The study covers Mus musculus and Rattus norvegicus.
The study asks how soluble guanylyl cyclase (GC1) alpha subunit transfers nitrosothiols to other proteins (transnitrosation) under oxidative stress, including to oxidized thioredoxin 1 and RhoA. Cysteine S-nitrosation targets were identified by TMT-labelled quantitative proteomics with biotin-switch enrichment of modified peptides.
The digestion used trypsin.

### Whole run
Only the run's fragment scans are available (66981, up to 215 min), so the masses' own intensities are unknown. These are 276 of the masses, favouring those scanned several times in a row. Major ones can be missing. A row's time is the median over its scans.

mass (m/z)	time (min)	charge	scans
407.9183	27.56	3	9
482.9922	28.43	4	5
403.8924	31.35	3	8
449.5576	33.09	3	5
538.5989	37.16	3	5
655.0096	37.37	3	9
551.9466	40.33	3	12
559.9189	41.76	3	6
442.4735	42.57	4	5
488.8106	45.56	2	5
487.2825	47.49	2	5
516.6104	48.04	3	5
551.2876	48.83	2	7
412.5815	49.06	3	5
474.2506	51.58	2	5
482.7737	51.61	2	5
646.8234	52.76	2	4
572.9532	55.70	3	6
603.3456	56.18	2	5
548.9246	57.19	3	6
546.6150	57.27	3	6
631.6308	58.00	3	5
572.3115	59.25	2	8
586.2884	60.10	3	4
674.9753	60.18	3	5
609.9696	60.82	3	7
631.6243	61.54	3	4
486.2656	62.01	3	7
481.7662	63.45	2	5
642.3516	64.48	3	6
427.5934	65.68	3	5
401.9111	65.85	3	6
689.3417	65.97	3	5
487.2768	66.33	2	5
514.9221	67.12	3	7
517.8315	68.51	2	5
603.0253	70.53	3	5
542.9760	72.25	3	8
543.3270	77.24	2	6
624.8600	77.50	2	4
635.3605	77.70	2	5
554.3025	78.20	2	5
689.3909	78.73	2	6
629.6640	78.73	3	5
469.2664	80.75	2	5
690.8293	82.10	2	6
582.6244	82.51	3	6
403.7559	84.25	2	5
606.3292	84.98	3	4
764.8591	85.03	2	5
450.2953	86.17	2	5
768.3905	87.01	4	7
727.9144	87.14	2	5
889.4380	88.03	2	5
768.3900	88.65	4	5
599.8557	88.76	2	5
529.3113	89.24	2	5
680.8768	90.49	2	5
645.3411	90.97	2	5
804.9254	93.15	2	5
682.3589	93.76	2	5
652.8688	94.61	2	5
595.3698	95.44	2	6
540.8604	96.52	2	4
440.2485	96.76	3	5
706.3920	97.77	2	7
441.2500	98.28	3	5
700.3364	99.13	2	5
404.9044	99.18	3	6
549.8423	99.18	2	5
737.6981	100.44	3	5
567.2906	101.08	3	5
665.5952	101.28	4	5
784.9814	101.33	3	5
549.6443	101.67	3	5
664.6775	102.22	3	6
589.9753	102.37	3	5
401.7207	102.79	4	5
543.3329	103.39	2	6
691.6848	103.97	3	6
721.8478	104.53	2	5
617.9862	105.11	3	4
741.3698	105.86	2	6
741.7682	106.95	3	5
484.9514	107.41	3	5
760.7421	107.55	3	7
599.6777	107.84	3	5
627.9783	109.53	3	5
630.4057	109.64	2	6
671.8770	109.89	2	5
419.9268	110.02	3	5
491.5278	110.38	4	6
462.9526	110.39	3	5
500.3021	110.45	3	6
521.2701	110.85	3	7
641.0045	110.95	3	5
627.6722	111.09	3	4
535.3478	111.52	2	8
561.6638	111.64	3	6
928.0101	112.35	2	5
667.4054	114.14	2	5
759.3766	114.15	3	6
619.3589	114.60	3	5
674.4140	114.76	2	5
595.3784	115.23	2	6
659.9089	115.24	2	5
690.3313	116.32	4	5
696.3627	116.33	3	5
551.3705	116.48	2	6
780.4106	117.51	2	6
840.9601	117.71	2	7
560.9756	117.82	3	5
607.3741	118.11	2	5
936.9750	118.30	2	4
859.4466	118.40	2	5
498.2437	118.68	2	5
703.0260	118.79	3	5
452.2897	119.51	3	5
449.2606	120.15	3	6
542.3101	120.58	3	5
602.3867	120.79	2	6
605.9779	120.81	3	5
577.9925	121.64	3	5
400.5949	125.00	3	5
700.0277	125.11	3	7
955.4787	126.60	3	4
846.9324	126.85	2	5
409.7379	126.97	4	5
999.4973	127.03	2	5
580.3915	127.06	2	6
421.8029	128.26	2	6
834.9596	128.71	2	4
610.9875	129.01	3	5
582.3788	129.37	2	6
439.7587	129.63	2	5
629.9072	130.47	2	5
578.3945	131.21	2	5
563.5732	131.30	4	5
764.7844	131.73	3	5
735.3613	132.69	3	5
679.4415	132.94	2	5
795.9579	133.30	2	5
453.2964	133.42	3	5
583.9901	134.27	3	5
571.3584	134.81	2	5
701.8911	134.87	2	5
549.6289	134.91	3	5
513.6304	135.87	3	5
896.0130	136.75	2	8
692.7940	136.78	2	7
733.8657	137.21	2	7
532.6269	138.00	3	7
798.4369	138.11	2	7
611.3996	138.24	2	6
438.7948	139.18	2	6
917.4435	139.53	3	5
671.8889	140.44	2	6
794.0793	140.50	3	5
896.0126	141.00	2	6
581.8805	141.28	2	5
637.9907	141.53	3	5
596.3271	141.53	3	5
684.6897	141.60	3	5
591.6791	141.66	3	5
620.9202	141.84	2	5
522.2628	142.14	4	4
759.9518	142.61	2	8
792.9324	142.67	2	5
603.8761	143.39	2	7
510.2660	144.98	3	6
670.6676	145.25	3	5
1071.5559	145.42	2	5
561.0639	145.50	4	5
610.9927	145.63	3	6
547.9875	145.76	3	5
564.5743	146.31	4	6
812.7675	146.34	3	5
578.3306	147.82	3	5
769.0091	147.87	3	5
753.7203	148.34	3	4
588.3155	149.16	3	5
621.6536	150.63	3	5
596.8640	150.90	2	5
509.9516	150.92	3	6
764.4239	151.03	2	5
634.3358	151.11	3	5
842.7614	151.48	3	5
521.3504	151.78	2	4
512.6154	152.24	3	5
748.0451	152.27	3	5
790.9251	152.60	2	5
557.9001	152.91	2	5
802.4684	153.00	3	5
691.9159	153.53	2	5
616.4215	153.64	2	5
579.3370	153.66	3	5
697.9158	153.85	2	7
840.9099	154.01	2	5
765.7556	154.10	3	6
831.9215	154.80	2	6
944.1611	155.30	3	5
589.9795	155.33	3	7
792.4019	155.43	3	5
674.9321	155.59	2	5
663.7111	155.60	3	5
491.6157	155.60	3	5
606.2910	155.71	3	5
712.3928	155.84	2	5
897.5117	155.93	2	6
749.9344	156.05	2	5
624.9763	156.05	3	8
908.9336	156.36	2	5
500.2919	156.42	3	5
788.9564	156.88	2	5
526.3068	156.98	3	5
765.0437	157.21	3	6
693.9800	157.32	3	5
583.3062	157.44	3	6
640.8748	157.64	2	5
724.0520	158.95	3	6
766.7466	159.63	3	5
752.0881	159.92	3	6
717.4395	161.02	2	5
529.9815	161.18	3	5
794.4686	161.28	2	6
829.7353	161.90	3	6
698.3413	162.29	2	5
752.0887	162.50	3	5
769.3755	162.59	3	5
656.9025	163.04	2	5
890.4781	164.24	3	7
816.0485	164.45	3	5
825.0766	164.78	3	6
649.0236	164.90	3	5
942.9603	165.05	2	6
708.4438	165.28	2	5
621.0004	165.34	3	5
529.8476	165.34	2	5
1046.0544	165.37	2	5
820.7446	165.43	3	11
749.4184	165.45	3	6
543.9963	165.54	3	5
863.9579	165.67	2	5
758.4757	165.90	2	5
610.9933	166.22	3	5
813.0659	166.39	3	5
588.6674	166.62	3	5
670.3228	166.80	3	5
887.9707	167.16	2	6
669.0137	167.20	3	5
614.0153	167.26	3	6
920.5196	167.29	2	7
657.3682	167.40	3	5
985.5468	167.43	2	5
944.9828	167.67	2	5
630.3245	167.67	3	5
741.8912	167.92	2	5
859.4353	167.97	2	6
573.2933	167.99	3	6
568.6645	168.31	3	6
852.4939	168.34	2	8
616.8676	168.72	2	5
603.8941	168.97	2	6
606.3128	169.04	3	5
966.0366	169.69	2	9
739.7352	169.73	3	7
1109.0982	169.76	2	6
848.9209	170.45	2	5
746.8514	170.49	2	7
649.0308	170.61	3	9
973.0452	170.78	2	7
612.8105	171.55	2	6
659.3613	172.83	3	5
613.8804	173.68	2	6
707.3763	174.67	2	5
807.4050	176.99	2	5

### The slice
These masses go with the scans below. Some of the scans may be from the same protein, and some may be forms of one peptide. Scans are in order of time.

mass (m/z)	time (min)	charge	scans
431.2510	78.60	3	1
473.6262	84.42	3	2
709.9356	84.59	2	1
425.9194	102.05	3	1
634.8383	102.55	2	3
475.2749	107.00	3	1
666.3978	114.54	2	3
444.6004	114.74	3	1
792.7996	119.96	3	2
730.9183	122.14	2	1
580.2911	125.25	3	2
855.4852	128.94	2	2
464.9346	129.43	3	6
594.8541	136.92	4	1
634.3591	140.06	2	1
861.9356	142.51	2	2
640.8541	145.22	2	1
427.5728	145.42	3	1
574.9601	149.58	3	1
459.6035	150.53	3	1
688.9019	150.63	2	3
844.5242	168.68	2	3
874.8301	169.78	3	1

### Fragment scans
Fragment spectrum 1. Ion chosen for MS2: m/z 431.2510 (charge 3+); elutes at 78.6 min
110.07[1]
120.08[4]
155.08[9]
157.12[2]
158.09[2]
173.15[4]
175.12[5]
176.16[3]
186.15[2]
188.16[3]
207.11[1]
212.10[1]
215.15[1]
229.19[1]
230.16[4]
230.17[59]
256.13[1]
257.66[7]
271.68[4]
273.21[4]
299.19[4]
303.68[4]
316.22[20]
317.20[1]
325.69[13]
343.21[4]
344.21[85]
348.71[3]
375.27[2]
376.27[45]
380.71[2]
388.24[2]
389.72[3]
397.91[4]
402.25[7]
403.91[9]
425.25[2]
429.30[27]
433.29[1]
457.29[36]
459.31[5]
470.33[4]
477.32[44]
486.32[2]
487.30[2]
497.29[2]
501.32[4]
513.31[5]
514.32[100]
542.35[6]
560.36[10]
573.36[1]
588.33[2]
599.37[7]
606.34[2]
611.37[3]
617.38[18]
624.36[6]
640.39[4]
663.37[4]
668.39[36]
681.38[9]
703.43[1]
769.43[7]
Candidates, best first:
- [TMT6plex]-NLGPGM[Oxidation]TK[TMT6plex], 99%
Source protein: Vinculin (Vcl, P85972, Rattus norvegicus)
Annotation: 376.27 [y1]; 477.32 [y2]; 624.36 [y3]; 681.38 [y4]; 389.72 [y5²⁺]; 344.21 [b1]; 457.29 [b2]; 514.32 [b3]; 611.37 [b4]; 668.39 [b5]; 459.31 [y2-H2O]; 230.16 [y2-H2O²⁺]; 560.36 [y3-CH4SO]; 606.34 [y3-H2O]; 303.68 [y3-H2O²⁺]; 617.38 [y4-CH4SO]; 663.37 [y4-H2O]; 380.71 [y5-H2O²⁺]; 497.29 [b3-NH3]; 316.22 [a1]; 429.30 [a2]; 486.32 [a3]; 640.39 [a5]; 425.25 [precursor-H2O³⁺]; 155.08 [internal-GP]; 212.10 [internal-GPG]; 230.17 [intact tag]

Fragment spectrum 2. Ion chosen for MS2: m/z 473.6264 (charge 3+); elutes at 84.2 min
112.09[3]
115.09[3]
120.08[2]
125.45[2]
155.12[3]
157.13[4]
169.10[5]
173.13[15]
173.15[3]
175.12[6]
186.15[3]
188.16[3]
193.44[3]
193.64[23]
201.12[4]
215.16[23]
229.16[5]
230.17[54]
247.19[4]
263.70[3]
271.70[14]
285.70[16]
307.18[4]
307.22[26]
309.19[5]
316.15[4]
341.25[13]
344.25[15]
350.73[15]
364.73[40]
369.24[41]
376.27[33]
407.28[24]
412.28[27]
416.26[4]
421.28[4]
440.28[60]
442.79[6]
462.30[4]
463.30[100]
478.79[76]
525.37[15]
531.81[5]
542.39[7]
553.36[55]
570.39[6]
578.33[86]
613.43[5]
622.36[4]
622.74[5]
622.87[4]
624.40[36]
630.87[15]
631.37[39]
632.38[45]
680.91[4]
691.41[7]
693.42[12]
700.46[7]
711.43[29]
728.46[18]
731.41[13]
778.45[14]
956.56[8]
Candidates, best first:
- [TMT6plex]-RALASIDSK[TMT6plex], 99%
Source protein: Vinculin (Vcl, P85972, Rattus norvegicus)
Annotation: 376.27 [y1]; 463.30 [y2]; 578.33 [y3]; 691.41 [y4]; 778.45 [y5]; 193.64 [b1²⁺]; 229.16 [b2²⁺]; 570.39 [b3]; 285.70 [b3²⁺]; 728.46 [b5]; 364.73 [b5²⁺]; 421.28 [b6²⁺]; 956.56 [b7]; 478.79 [b7²⁺]; 440.28 [b2-NH3]; 553.36 [b3-NH3]; 624.40 [b4-NH3]; 711.43 [b5-NH3]; 542.39 [a3]; 700.46 [a5]; 173.13 [internal-SI-CO]; 201.12 [internal-SI]; 316.15 [internal-SID]; 112.09 [Imm-R-NH3]; 230.17 [intact tag]

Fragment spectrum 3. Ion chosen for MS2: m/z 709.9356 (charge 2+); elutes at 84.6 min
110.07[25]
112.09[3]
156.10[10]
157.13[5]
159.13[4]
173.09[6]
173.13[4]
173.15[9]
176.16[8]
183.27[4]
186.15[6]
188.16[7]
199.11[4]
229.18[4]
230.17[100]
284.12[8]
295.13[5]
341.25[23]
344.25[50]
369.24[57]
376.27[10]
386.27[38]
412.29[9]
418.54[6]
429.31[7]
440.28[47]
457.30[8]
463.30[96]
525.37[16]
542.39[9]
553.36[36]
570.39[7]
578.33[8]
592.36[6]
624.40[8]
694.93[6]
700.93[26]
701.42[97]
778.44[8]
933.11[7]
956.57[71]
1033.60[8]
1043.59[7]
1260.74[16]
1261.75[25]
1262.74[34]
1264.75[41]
The same neutral mass as scan 2, at another charge and at about the same time. Recurring here: scan 2's b3, b7, y1, y2, y3 and y5.
Candidates, best first:
- [TMT6plex]-RALASIDSK[TMT6plex], 99%
Source protein: Vinculin (Vcl, P85972, Rattus norvegicus)
Annotation: 376.27 [y1]; 463.30 [y2]; 578.33 [y3]; 778.44 [y5]; 1033.60 [y8]; 386.27 [b1]; 457.30 [b2]; 570.39 [b3]; 956.57 [b7]; 1043.59 [b8]; 440.28 [b2-NH3]; 553.36 [b3-NH3]; 624.40 [b4-NH3]; 429.31 [a2]; 542.39 [a3]; 700.93 [precursor-H2O²⁺]; 701.42 [precursor-NH3²⁺]; 112.09 [Imm-R-NH3]; 230.17 [intact tag]

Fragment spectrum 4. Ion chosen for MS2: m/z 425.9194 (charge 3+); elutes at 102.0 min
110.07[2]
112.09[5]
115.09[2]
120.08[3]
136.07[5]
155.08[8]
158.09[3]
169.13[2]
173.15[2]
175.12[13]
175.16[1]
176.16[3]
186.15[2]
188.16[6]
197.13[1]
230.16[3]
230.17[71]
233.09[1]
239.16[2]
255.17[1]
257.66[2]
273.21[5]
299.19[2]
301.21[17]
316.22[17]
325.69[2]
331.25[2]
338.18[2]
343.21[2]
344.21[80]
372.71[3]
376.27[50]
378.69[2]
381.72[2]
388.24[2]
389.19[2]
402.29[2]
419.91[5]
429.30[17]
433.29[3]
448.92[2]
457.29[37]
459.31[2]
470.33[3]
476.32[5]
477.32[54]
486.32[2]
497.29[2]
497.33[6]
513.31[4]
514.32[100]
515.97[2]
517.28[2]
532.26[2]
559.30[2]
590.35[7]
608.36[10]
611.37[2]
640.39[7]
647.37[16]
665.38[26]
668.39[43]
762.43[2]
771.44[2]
Relative to scan 1, this peptide measures about 15.99 Da lighter. Recurring here: that scan's b1, b2, b3, b4, b5, y1 and y2. Shifted by that mass, divided by the ion's charge: that scan's y3 to 608.36, y4 to 665.38, y5²⁺ to 381.72.
Candidates, best first:
- [TMT6plex]-NLGPGMTK[TMT6plex], 99%
Source protein: Vinculin (Vcl, P85972, Rattus norvegicus)
Annotation: 376.27 [y1]; 477.32 [y2]; 239.16 [y2²⁺]; 608.36 [y3]; 665.38 [y4]; 762.43 [y5]; 381.72 [y5²⁺]; 344.21 [b1]; 457.29 [b2]; 514.32 [b3]; 611.37 [b4]; 668.39 [b5]; 459.31 [y2-H2O]; 230.16 [y2-H2O²⁺]; 590.35 [y3-H2O]; 647.37 [y4-H2O]; 372.71 [y5-H2O²⁺]; 497.29 [b3-NH3]; 316.22 [a1]; 429.30 [a2]; 486.32 [a3]; 640.39 [a5]; 419.91 [precursor-H2O³⁺]; 155.08 [internal-GP]; 233.09 [internal-MT]; 230.17 [intact tag]

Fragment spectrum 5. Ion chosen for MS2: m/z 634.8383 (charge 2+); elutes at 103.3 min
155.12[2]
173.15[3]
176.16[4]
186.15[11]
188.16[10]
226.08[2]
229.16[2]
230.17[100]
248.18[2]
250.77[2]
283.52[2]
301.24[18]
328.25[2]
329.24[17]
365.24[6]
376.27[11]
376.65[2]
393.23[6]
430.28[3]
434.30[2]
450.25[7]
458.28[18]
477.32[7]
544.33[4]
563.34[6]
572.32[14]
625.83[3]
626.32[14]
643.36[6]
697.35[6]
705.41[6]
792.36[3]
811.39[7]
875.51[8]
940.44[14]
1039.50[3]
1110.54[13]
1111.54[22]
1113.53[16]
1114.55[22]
Candidates, best first:
- [TMT6plex]-VENAC[Methylthio]TK[TMT6plex], 99%
Source protein: Vinculin (Vcl, P85972, Rattus norvegicus)
Annotation: 376.27 [y1]; 477.32 [y2]; 626.32 [y3]; 697.35 [y4]; 811.39 [y5]; 940.44 [y6]; 329.24 [b1]; 458.28 [b2]; 572.32 [b3]; 643.36 [b4]; 792.36 [b5]; 301.24 [a1]; 430.28 [a2]; 544.33 [a3]; 625.83 [precursor-H2O²⁺]; 230.17 [intact tag]

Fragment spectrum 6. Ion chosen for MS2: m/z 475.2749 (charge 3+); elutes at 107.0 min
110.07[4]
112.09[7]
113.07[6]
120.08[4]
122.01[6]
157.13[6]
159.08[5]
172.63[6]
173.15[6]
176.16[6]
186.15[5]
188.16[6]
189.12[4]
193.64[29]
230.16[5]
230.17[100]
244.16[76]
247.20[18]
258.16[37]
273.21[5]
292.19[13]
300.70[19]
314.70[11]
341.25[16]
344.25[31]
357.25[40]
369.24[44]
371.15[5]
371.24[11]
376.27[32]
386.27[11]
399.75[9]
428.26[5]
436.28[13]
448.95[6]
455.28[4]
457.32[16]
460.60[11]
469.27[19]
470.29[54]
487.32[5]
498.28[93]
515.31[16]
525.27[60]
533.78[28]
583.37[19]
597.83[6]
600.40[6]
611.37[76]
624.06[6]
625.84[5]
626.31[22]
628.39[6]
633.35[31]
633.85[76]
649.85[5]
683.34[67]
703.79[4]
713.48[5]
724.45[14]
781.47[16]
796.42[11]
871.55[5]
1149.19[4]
Candidates, best first:
- [TMT6plex]-REILGTC[Methylthio]K[TMT6plex], 99%
Source protein: Vinculin (Vcl, P85972, Rattus norvegicus)
Annotation: 376.27 [y1]; 525.27 [y2]; 626.31 [y3]; 683.34 [y4]; 796.42 [y5]; 386.27 [b1]; 193.64 [b1²⁺]; 515.31 [b2]; 258.16 [b2²⁺]; 628.39 [b3]; 314.70 [b3²⁺]; 371.24 [b4²⁺]; 399.75 [b5²⁺]; 498.28 [b2-NH3]; 611.37 [b3-NH3]; 724.45 [b4-NH3]; 781.47 [b5-NH3]; 487.32 [a2]; 600.40 [a3]; 469.27 [precursor-H2O³⁺]; 159.08 [internal-GT]; 112.09 [Imm-R-NH3]; 230.17 [intact tag]

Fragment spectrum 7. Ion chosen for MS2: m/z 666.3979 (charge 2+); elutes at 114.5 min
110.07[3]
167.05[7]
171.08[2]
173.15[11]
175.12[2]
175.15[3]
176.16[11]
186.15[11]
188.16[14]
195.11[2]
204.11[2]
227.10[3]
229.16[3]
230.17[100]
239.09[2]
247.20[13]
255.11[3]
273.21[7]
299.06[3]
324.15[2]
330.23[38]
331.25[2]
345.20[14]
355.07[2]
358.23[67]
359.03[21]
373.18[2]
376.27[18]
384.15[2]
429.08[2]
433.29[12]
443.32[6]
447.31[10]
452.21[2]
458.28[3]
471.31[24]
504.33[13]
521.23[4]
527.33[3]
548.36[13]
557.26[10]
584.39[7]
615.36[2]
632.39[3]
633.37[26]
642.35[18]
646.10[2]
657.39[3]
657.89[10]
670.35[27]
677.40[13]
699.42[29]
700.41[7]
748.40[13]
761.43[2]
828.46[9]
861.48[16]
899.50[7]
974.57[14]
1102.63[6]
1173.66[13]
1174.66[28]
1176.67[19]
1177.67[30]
Candidates, best first:
- [TMT6plex]-QILDEAGK[TMT6plex], 99%
Source protein: Vinculin (Vcl, P85972, Rattus norvegicus)
Annotation: 376.27 [y1]; 433.29 [y2]; 504.33 [y3]; 633.37 [y4]; 748.40 [y5]; 861.48 [y6]; 974.57 [y7]; 358.23 [b1]; 471.31 [b2]; 584.39 [b3]; 699.42 [b4]; 828.46 [b5]; 899.50 [b6]; 615.36 [y4-H2O]; 330.23 [a1]; 443.32 [a2]; 657.39 [precursor-H2O²⁺]; 657.89 [precursor-NH3²⁺]; 230.17 [intact tag]

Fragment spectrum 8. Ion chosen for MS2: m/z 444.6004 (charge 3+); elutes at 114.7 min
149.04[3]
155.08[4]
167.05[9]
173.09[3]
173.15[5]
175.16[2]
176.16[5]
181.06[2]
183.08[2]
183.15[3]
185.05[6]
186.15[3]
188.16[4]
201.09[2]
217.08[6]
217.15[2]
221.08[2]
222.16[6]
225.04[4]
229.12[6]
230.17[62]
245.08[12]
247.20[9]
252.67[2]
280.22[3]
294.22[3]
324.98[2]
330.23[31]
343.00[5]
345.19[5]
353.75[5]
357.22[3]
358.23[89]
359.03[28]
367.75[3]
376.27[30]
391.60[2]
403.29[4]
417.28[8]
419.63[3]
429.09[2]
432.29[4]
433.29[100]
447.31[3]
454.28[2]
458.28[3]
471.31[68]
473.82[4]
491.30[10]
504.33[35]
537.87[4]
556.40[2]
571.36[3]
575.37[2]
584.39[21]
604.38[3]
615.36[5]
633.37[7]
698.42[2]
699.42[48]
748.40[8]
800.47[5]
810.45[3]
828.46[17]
Same neutral mass as scan 7, at another charge and at about the same time. Recurring here: that scan's b3, b4, b5, y1, y2, y3, y4 and y5.
Candidates, best first:
- [TMT6plex]-QILDEAGK[TMT6plex], 99%
Source protein: Vinculin (Vcl, P85972, Rattus norvegicus)
Annotation: 376.27 [y1]; 433.29 [y2]; 217.15 [y2²⁺]; 504.33 [y3]; 252.67 [y3²⁺]; 633.37 [y4]; 748.40 [y5]; 358.23 [b1]; 471.31 [b2]; 584.39 [b3]; 699.42 [b4]; 828.46 [b5]; 615.36 [y4-H2O]; 454.28 [b2-NH3]; 810.45 [b5-H2O]; 330.23 [a1]; 556.40 [a3]; 800.47 [a5]; 173.09 [internal-EA-CO]; 183.08 [internal-EA-H2O]; 201.09 [internal-EA]; 217.08 [internal-DE-CO]; 229.12 [internal-LD]; 245.08 [internal-DE]; 230.17 [intact tag]

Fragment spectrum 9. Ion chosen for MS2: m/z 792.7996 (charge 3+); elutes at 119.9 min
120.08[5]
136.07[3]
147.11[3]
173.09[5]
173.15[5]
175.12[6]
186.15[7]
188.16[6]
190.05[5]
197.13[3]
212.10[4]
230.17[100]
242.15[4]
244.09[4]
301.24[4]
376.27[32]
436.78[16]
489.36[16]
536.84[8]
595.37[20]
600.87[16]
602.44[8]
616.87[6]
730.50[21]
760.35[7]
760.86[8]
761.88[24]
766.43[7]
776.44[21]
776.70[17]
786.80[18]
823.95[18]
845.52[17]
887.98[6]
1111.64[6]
Candidates, best first:
- [TMT6plex]-VGK[TMT6plex]ETVQTTEDQILK[TMT6plex], 99%
Source protein: Vinculin (Vcl, P85972, Rattus norvegicus)
Annotation: 376.27 [y1]; 489.36 [y2]; 602.44 [y3]; 730.50 [y4]; 845.52 [y5]; 436.78 [b4²⁺]; 536.84 [b6²⁺]; 600.87 [b7²⁺]; 766.43 [b10²⁺]; 823.95 [b11²⁺]; 887.98 [b12²⁺]; 301.24 [a1]; 786.80 [precursor-H2O³⁺]; 242.15 [internal-QI]; 244.09 [internal-DQ]; 230.17 [intact tag]

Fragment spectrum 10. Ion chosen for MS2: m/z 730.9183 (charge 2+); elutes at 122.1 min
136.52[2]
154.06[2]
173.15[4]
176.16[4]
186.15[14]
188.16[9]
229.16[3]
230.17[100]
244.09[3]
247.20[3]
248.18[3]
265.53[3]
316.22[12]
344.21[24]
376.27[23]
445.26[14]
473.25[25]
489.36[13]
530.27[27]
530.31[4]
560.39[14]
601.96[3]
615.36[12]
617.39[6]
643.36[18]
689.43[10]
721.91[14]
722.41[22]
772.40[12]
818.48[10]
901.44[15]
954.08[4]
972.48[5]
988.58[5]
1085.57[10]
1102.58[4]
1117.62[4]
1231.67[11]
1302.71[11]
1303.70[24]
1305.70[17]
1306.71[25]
Candidates, best first:
- [TMT6plex]-NQ[Deamidated]GIEEALK[TMT6plex], 99%
Source protein: Vinculin (Vcl, P85972, Rattus norvegicus)
Annotation: 376.27 [y1]; 489.36 [y2]; 560.39 [y3]; 689.43 [y4]; 818.48 [y5]; 988.58 [y7]; 1117.62 [y8]; 344.21 [b1]; 473.25 [b2]; 530.27 [b3]; 643.36 [b4]; 772.40 [b5]; 901.44 [b6]; 972.48 [b7]; 1085.57 [b8]; 316.22 [a1]; 445.26 [a2]; 615.36 [a4]; 721.91 [precursor-H2O²⁺]; 722.41 [precursor-NH3²⁺]; 230.17 [intact tag]

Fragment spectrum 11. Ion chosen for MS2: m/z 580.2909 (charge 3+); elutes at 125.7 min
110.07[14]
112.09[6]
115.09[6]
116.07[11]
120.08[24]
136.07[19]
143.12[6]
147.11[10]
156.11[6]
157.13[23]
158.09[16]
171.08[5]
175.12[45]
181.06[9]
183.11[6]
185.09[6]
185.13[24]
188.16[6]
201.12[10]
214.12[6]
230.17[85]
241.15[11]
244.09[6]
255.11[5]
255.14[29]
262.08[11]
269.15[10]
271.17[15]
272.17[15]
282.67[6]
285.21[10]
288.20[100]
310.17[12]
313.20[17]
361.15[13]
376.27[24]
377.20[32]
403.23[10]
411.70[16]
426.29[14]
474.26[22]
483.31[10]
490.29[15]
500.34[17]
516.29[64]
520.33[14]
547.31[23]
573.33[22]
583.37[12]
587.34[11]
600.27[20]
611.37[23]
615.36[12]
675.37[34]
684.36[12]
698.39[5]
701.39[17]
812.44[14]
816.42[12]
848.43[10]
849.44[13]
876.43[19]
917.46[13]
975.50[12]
Candidates, best first:
- [TMT6plex]-M[Oxidation]LGQM[Oxidation]TDQVADLR, 99%
Source protein: Vinculin (Vcl, P85972, Rattus norvegicus)
Annotation: 175.12 [y1]; 288.20 [y2]; 403.23 [y3]; 474.26 [y4]; 573.33 [y5]; 701.39 [y6]; 816.42 [y7]; 917.46 [y8]; 377.20 [b1]; 490.29 [b2]; 547.31 [b3]; 675.37 [b4]; 158.09 [y1-NH3]; 271.17 [y2-NH3]; 684.36 [y6-NH3]; 426.29 [b2-CH4SO]; 483.31 [b3-CH4SO]; 611.37 [b4-CH4SO]; 112.09 [Imm-R-NH3]; 230.17 [intact tag]

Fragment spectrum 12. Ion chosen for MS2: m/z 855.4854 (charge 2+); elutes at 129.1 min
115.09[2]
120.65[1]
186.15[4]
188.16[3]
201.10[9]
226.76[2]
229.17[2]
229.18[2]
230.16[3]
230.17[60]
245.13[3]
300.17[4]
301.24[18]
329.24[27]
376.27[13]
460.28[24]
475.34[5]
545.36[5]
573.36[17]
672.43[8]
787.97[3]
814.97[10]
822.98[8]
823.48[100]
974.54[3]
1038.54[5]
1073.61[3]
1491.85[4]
Candidates, best first:
- [TMT6plex]-VMLVNSM[Oxidation]NTVK[TMT6plex], 99%
Source protein: Vinculin (Vcl, P85972, Rattus norvegicus)
Annotation: 376.27 [y1]; 475.34 [y2]; 1038.54 [y7]; 329.24 [b1]; 460.28 [b2]; 573.36 [b3]; 672.43 [b4]; 974.54 [y7-CH4SO]; 1073.61 [y8-CH4SO]; 301.24 [a1]; 545.36 [a3]; 823.48 [precursor-CH4SO²⁺]; 230.17 [intact tag]

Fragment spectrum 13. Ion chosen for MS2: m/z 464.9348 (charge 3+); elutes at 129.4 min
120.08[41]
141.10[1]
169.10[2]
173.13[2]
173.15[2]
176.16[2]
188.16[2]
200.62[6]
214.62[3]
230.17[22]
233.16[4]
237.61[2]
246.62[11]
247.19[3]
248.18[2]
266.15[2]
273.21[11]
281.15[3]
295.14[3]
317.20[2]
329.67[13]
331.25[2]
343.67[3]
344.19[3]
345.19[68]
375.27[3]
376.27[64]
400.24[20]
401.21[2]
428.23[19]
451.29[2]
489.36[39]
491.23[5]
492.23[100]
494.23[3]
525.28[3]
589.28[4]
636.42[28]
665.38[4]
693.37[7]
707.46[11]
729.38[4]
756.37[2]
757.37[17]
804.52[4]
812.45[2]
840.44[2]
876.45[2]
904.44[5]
Candidates, best first:
- [TMT6plex]-DM[Oxidation]PPAFIK[TMT6plex], 99%
Source protein: Vinculin (Vcl, P85972, Rattus norvegicus)
Annotation: 376.27 [y1]; 489.36 [y2]; 636.42 [y3]; 707.46 [y4]; 804.52 [y5]; 451.29 [y6²⁺]; 345.19 [b1]; 492.23 [b2]; 589.28 [b3]; 757.37 [b5]; 904.44 [b6]; 428.23 [b2-CH4SO]; 525.28 [b3-CH4SO]; 693.37 [b5-CH4SO]; 840.44 [b6-CH4SO]; 317.20 [a1]; 729.38 [a5]; 876.45 [a6]; 141.10 [internal-PA-CO]; 169.10 [internal-PA]; 266.15 [internal-PPA]; 120.08 [Imm-F]; 230.17 [intact tag]

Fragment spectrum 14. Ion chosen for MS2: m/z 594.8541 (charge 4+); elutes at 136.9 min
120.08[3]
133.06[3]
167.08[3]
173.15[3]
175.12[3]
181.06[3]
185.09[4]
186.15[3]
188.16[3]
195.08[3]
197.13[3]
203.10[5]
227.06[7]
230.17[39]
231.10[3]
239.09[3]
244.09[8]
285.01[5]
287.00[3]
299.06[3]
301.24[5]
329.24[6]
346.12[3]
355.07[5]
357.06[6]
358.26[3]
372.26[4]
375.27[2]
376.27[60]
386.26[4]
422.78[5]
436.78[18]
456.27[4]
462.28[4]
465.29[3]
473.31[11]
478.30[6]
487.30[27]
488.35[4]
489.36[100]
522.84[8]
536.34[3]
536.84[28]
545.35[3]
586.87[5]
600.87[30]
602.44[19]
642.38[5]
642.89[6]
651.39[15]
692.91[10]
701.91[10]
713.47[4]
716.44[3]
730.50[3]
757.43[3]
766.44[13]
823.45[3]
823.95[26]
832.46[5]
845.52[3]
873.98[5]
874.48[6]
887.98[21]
Same neutral mass as scan 9, at another charge, but 17 min later. Shared peaks include that scan's b10²⁺, b11²⁺, b12²⁺, y1, y2, y3, y4 and y5.
Candidates, best first:
- [TMT6plex]-VGK[TMT6plex]ETVQTTEDQILK[TMT6plex], 99%
Source protein: Vinculin (Vcl, P85972, Rattus norvegicus)
Annotation: 376.27 [y1]; 489.36 [y2]; 602.44 [y3]; 730.50 [y4]; 845.52 [y5]; 329.24 [b1]; 386.26 [b2]; 372.26 [b3²⁺]; 436.78 [b4²⁺]; 487.30 [b5²⁺]; 536.84 [b6²⁺]; 600.87 [b7²⁺]; 651.39 [b8²⁺]; 701.91 [b9²⁺]; 766.44 [b10²⁺]; 823.95 [b11²⁺]; 887.98 [b12²⁺]; 713.47 [y4-NH3]; 478.30 [b5-H2O²⁺]; 642.38 [b8-H2O²⁺]; 692.91 [b9-H2O²⁺]; 757.43 [b10-H2O²⁺]; 301.24 [a1]; 358.26 [a2]; 185.09 [internal-TT-H2O]; 203.10 [internal-TT]; 231.10 [internal-ET]; 244.09 [internal-DQ]; 346.12 [internal-TED]; 230.17 [intact tag]; 642.89 [b8-H2O²⁺ iso1]

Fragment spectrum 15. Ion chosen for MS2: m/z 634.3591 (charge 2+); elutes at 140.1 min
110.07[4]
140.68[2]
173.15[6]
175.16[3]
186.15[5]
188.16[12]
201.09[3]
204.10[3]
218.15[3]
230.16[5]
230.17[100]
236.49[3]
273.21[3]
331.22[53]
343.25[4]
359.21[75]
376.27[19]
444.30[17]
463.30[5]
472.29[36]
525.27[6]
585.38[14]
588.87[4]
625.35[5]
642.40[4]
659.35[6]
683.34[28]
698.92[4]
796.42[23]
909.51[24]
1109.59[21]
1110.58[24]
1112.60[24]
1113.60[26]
Relative to scan 6, the neutral mass is about 156.10 Da lighter. Shared peaks include scan 6's y1, y2, y4 and y5. Shifted by that mass: scan 6's b2 to 359.21 (b1 here), b3 to 472.29 (b2 here).
Candidates, best first:
- [TMT6plex]-EILGTC[Methylthio]K[TMT6plex], 98%
Source protein: Vinculin (Vcl, P85972, Rattus norvegicus)
Annotation: 376.27 [y1]; 525.27 [y2]; 683.34 [y4]; 796.42 [y5]; 909.51 [y6]; 359.21 [b1]; 472.29 [b2]; 585.38 [b3]; 642.40 [b4]; 331.22 [a1]; 444.30 [a2]; 625.35 [precursor-H2O²⁺]; 230.17 [intact tag]

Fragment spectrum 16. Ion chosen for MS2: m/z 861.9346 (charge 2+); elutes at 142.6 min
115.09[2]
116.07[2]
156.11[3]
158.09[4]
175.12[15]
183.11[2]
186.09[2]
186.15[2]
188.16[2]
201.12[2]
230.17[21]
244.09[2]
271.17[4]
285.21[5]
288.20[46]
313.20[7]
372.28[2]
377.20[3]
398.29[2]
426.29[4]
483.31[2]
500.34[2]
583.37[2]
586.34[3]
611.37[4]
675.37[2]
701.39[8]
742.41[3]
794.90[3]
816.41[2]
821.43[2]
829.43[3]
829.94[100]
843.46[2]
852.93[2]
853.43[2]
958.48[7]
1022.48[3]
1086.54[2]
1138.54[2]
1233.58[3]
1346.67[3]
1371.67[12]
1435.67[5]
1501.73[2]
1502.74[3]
Relative to scan 11, this peptide measures about 16.00 Da lighter. Recurring here: that scan's b1, b4, y1, y2, y6 and y7.
Candidates, best first:
- [TMT6plex]-M[Oxidation]LGQMTDQVADLR, 99%
Source protein: Vinculin (Vcl, P85972, Rattus norvegicus)
Annotation: 175.12 [y1]; 288.20 [y2]; 701.39 [y6]; 816.41 [y7]; 1233.58 [y11]; 1346.67 [y12]; 377.20 [b1]; 675.37 [b4]; 1022.48 [b7]; 1435.67 [b11]; 158.09 [y1-NH3]; 271.17 [y2-NH3]; 426.29 [b2-CH4SO]; 483.31 [b3-CH4SO]; 611.37 [b4-CH4SO]; 742.41 [b5-CH4SO]; 843.46 [b6-CH4SO]; 958.48 [b7-CH4SO]; 1086.54 [b8-CH4SO]; 1371.67 [b11-CH4SO]; 829.94 [precursor-CH4SO²⁺]; 852.93 [precursor-H2O²⁺]; 853.43 [precursor-NH3²⁺]; 230.17 [intact tag]

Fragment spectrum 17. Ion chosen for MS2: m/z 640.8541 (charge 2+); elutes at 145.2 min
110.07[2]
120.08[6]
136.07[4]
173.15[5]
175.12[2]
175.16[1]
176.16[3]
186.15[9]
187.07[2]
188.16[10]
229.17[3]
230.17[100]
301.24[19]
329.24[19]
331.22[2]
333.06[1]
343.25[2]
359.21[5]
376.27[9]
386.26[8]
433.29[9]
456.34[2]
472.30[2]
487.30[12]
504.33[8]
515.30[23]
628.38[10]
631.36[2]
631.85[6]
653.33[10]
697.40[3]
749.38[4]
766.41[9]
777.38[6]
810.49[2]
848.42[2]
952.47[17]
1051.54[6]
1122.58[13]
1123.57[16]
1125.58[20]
Candidates, best first:
- [TMT6plex]-VGELC[Methylthio]AGK[TMT6plex], 99%
Source protein: Vinculin (Vcl, P85972, Rattus norvegicus)
Annotation: 376.27 [y1]; 433.29 [y2]; 504.33 [y3]; 653.33 [y4]; 766.41 [y5]; 952.47 [y7]; 329.24 [b1]; 386.26 [b2]; 515.30 [b3]; 628.38 [b4]; 777.38 [b5]; 848.42 [b6]; 749.38 [y5-NH3]; 301.24 [a1]; 487.30 [a3]; 631.85 [precursor-H2O²⁺]; 187.07 [internal-GE]; 230.17 [intact tag]

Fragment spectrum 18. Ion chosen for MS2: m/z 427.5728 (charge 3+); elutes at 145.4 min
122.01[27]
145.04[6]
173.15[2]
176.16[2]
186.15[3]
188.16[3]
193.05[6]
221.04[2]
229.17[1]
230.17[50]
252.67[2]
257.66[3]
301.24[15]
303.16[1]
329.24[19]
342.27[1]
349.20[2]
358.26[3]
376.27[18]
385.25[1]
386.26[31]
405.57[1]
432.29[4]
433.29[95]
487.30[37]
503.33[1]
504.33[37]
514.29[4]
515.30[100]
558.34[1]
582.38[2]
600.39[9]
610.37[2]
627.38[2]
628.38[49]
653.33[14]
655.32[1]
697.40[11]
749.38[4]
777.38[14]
The same neutral mass as scan 17, in a different charge state and at about the same time. Shared peaks include scan 17's b2, b3, b4, b5, y1, y2, y3 and y4.
Candidates, best first:
- [TMT6plex]-VGELC[Methylthio]AGK[TMT6plex], 99%
Source protein: Vinculin (Vcl, P85972, Rattus norvegicus)
Annotation: 376.27 [y1]; 433.29 [y2]; 504.33 [y3]; 252.67 [y3²⁺]; 653.33 [y4]; 329.24 [b1]; 386.26 [b2]; 515.30 [b3]; 628.38 [b4]; 777.38 [b5]; 749.38 [y5-NH3]; 610.37 [b4-H2O]; 301.24 [a1]; 358.26 [a2]; 487.30 [a3]; 600.39 [a4]; 193.05 [internal-C[Methylthio]A-CO]; 221.04 [internal-C[Methylthio]A]; 230.17 [intact tag]

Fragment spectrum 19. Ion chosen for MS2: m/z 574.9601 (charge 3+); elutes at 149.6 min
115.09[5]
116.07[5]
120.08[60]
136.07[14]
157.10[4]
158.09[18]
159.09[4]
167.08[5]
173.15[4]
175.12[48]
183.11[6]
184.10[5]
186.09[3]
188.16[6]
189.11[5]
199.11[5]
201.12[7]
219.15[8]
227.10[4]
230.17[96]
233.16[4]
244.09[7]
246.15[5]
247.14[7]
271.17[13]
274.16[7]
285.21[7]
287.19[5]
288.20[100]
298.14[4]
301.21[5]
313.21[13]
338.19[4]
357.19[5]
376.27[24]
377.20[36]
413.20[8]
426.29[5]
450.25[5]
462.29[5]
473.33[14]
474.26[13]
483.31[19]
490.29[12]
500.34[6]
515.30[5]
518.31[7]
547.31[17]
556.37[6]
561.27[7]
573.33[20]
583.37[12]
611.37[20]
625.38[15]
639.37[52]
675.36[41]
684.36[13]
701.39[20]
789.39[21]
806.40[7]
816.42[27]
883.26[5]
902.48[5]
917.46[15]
Same neutral mass as scan 16, at another charge, but 7 min later. The peaks in common include that scan's b1, b4, y1, y2, y6 and y7.
Candidates, best first:
- [TMT6plex]-M[Oxidation]LGQMTDQVADLR, 99%
Source protein: Vinculin (Vcl, P85972, Rattus norvegicus)
Annotation: 175.12 [y1]; 288.20 [y2]; 474.26 [y4]; 573.33 [y5]; 701.39 [y6]; 816.42 [y7]; 917.46 [y8]; 377.20 [b1]; 490.29 [b2]; 547.31 [b3]; 675.36 [b4]; 806.40 [b5]; 158.09 [y1-NH3]; 271.17 [y2-NH3]; 684.36 [y6-NH3]; 426.29 [b2-CH4SO]; 483.31 [b3-CH4SO]; 611.37 [b4-CH4SO]; 462.29 [a2]; 186.09 [internal-GQ]; 244.09 [internal-DQ]; 230.17 [intact tag]

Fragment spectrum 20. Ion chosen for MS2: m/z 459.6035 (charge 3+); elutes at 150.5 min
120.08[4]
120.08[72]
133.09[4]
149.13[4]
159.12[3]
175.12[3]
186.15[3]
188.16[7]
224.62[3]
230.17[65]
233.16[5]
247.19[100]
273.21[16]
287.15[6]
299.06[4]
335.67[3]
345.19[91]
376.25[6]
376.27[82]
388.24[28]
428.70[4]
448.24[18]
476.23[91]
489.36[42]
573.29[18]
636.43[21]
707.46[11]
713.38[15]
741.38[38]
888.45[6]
Compared with scan 13, this peptide measures about 15.99 Da lighter. Recurring here: scan 13's b1, y1, y2, y3 and y4. Shifted by that mass: that scan's b2 to 476.23, b3 to 573.29, b5 to 741.38, b6 to 888.45.
Candidates, best first:
- [TMT6plex]-DMPPAFIK[TMT6plex], 99%
Source protein: Vinculin (Vcl, P85972, Rattus norvegicus)
Annotation: 376.27 [y1]; 489.36 [y2]; 636.43 [y3]; 707.46 [y4]; 345.19 [b1]; 476.23 [b2]; 573.29 [b3]; 741.38 [b5]; 888.45 [b6]; 448.24 [a2]; 713.38 [a5]; 120.08 [Imm-F]; 230.17 [intact tag]

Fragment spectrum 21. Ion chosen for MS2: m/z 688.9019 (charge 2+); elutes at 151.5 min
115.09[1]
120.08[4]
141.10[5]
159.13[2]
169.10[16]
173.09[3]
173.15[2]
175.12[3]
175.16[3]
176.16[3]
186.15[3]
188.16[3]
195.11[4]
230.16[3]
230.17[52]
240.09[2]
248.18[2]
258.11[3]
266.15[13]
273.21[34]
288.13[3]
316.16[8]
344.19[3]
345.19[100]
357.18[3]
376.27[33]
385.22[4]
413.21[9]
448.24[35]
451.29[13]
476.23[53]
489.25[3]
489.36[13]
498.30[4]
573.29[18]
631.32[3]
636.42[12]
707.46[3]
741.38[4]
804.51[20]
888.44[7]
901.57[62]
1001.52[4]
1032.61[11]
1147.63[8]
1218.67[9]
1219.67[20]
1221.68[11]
The same neutral mass as scan 20, at another charge. The peaks in common include scan 20's b2, b3, b5, b6, y1, y2, y3 and y4.
Candidates, best first:
- [TMT6plex]-DMPPAFIK[TMT6plex], 99%
Source protein: Vinculin (Vcl, P85972, Rattus norvegicus)
Annotation: 376.27 [y1]; 489.36 [y2]; 636.42 [y3]; 707.46 [y4]; 804.51 [y5]; 901.57 [y6]; 451.29 [y6²⁺]; 1032.61 [y7]; 345.19 [b1]; 476.23 [b2]; 573.29 [b3]; 741.38 [b5]; 888.44 [b6]; 1001.52 [b7]; 448.24 [a2]; 141.10 [internal-PA-CO]; 169.10 [internal-PA]; 195.11 [internal-PP]; 266.15 [internal-PPA]; 316.16 [internal-PAF]; 413.21 [internal-PPAF]; 120.08 [Imm-F]; 230.17 [intact tag]

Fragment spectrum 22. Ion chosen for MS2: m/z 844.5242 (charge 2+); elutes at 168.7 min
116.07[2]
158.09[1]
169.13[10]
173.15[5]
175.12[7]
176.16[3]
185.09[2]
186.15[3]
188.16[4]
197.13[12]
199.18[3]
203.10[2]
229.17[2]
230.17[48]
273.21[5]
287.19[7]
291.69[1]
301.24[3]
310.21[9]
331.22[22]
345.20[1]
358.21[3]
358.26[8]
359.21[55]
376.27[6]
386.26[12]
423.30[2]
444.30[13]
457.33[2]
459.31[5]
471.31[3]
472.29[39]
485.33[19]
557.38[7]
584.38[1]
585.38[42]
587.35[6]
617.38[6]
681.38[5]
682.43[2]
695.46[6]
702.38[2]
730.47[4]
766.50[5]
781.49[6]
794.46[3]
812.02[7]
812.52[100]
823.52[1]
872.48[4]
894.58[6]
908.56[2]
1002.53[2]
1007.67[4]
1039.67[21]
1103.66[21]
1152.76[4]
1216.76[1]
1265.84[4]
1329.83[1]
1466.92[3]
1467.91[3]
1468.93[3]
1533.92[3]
Candidates, best first:
- [TMT6plex]-ELLPVLISAM[Oxidation]K[TMT6plex], 99%
Source protein: Vinculin (Vcl, P85972, Rattus norvegicus)
Annotation: 376.27 [y1]; 681.38 [y4]; 794.46 [y5]; 1103.66 [y8]; 1216.76 [y9]; 1329.83 [y10]; 359.21 [b1]; 472.29 [b2]; 585.38 [b3]; 682.43 [b4]; 781.49 [b5]; 894.58 [b6]; 1007.67 [b7]; 358.26 [y1-H2O]; 459.31 [y2-CH4SO]; 617.38 [y4-CH4SO]; 730.47 [y5-CH4SO]; 1039.67 [y8-CH4SO]; 1265.84 [y10-CH4SO]; 331.22 [a1]; 444.30 [a2]; 557.38 [a3]; 812.52 [precursor-CH4SO²⁺]; 310.21 [internal-LPV]; 423.30 [internal-LLPV]; 230.17 [intact tag]
Looks chimeric with: [TMT6plex]-GVVPLAGTDGETTTQGLDGLLER [z=3] - 175.12 [y1]; 386.26 [b2]; 485.33 [b3]; 587.35 [y5]; 695.46 [b5]; 702.38 [y6]; 766.50 [b6]; 823.52 [b7]; 872.48 [y8]

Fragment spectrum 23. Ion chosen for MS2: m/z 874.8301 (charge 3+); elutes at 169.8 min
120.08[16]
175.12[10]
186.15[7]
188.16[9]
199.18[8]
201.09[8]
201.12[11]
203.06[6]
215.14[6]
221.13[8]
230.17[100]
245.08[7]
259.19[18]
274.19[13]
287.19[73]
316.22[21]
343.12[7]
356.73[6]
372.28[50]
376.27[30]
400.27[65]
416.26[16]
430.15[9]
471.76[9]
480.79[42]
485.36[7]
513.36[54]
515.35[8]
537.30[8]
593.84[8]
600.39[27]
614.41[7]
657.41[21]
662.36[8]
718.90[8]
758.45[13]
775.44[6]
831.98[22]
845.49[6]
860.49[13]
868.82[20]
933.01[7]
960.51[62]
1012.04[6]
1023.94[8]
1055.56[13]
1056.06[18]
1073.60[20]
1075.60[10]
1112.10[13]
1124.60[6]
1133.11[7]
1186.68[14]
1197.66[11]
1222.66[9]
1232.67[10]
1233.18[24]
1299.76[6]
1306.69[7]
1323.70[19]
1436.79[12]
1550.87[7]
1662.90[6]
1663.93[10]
Candidates, best first:
- [TMT6plex]-GILSGTSDLLLTFDEAEVRK[TMT6plex], 99%
Source protein: Vinculin (Vcl, P85972, Rattus norvegicus)
Annotation: 376.27 [y1]; 316.22 [y3²⁺]; 416.26 [y5²⁺]; 480.79 [y6²⁺]; 1075.60 [y7]; 1222.66 [y8]; 1323.70 [y9]; 662.36 [y9²⁺]; 1436.79 [y10]; 718.90 [y10²⁺]; 775.44 [y11²⁺]; 831.98 [y12²⁺]; 933.01 [y14²⁺]; 1012.04 [y16²⁺]; 1055.56 [y17²⁺]; 1112.10 [y18²⁺]; 287.19 [b1]; 400.27 [b2]; 513.36 [b3]; 600.39 [b4]; 657.41 [b5]; 758.45 [b6]; 845.49 [b7]; 960.51 [b8]; 1073.60 [b9]; 1186.68 [b10]; 1299.76 [b11]; 1662.90 [b14]; 515.35 [y2-NH3]; 614.41 [y3-NH3]; 1306.69 [y9-NH3]; 259.19 [a1]; 372.28 [a2]; 485.36 [a3]; 868.82 [precursor-H2O³⁺]; 201.09 [internal-EA]; 201.12 [internal-LS]; 203.06 [internal-SD]; 215.14 [internal-LT]; 245.08 [internal-DE]; 120.08 [Imm-F]; 230.17 [intact tag]; 1056.06 [y17²⁺ iso1]

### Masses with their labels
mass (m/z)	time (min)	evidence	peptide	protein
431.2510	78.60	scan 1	[TMT6plex]-NLGPGM[Oxidation]TK[TMT6plex]	Vcl
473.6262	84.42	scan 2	[TMT6plex]-RALASIDSK[TMT6plex]	Vcl
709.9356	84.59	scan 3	[TMT6plex]-RALASIDSK[TMT6plex]	Vcl
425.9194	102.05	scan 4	[TMT6plex]-NLGPGMTK[TMT6plex]	Vcl
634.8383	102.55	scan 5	[TMT6plex]-VENAC[Methylthio]TK[TMT6plex]	Vcl
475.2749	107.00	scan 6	[TMT6plex]-REILGTC[Methylthio]K[TMT6plex]	Vcl
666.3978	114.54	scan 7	[TMT6plex]-QILDEAGK[TMT6plex]	Vcl
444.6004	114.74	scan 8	[TMT6plex]-QILDEAGK[TMT6plex]	Vcl
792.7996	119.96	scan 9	[TMT6plex]-VGK[TMT6plex]ETVQTTEDQILK[TMT6plex]	Vcl
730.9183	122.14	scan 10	[TMT6plex]-NQ[Deamidated]GIEEALK[TMT6plex]	Vcl
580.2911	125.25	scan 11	[TMT6plex]-M[Oxidation]LGQM[Oxidation]TDQVADLR	Vcl
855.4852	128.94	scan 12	[TMT6plex]-VMLVNSM[Oxidation]NTVK[TMT6plex]	Vcl
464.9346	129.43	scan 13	[TMT6plex]-DM[Oxidation]PPAFIK[TMT6plex]	Vcl
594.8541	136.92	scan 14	[TMT6plex]-VGK[TMT6plex]ETVQTTEDQILK[TMT6plex]	Vcl
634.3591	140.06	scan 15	[TMT6plex]-EILGTC[Methylthio]K[TMT6plex]	Vcl
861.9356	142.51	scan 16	[TMT6plex]-M[Oxidation]LGQMTDQVADLR	Vcl
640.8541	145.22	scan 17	[TMT6plex]-VGELC[Methylthio]AGK[TMT6plex]	Vcl
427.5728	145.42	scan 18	[TMT6plex]-VGELC[Methylthio]AGK[TMT6plex]	Vcl
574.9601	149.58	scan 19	[TMT6plex]-M[Oxidation]LGQMTDQVADLR	Vcl
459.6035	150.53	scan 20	[TMT6plex]-DMPPAFIK[TMT6plex]	Vcl
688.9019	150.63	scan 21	[TMT6plex]-DMPPAFIK[TMT6plex]	Vcl
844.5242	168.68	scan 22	[TMT6plex]-ELLPVLISAM[Oxidation]K[TMT6plex]	Vcl
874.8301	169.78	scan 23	[TMT6plex]-GILSGTSDLLLTFDEAEVRK[TMT6plex]	Vcl

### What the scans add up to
- Scans 1, 2, 3, 4, 5, 6, 7, 8, 9, 10, 11, 12, 13, 14, 15, 16, 17, 18, 19, 20, 21, 22 and 23: 14 peptides of Vinculin (Vcl, P85972, Rattus norvegicus). These scans cover residues 57-71, 73-87, 114-133, 163-170, 189-210, 220-228, 268-276, 301-316 and 319-339 of its 1066 residues.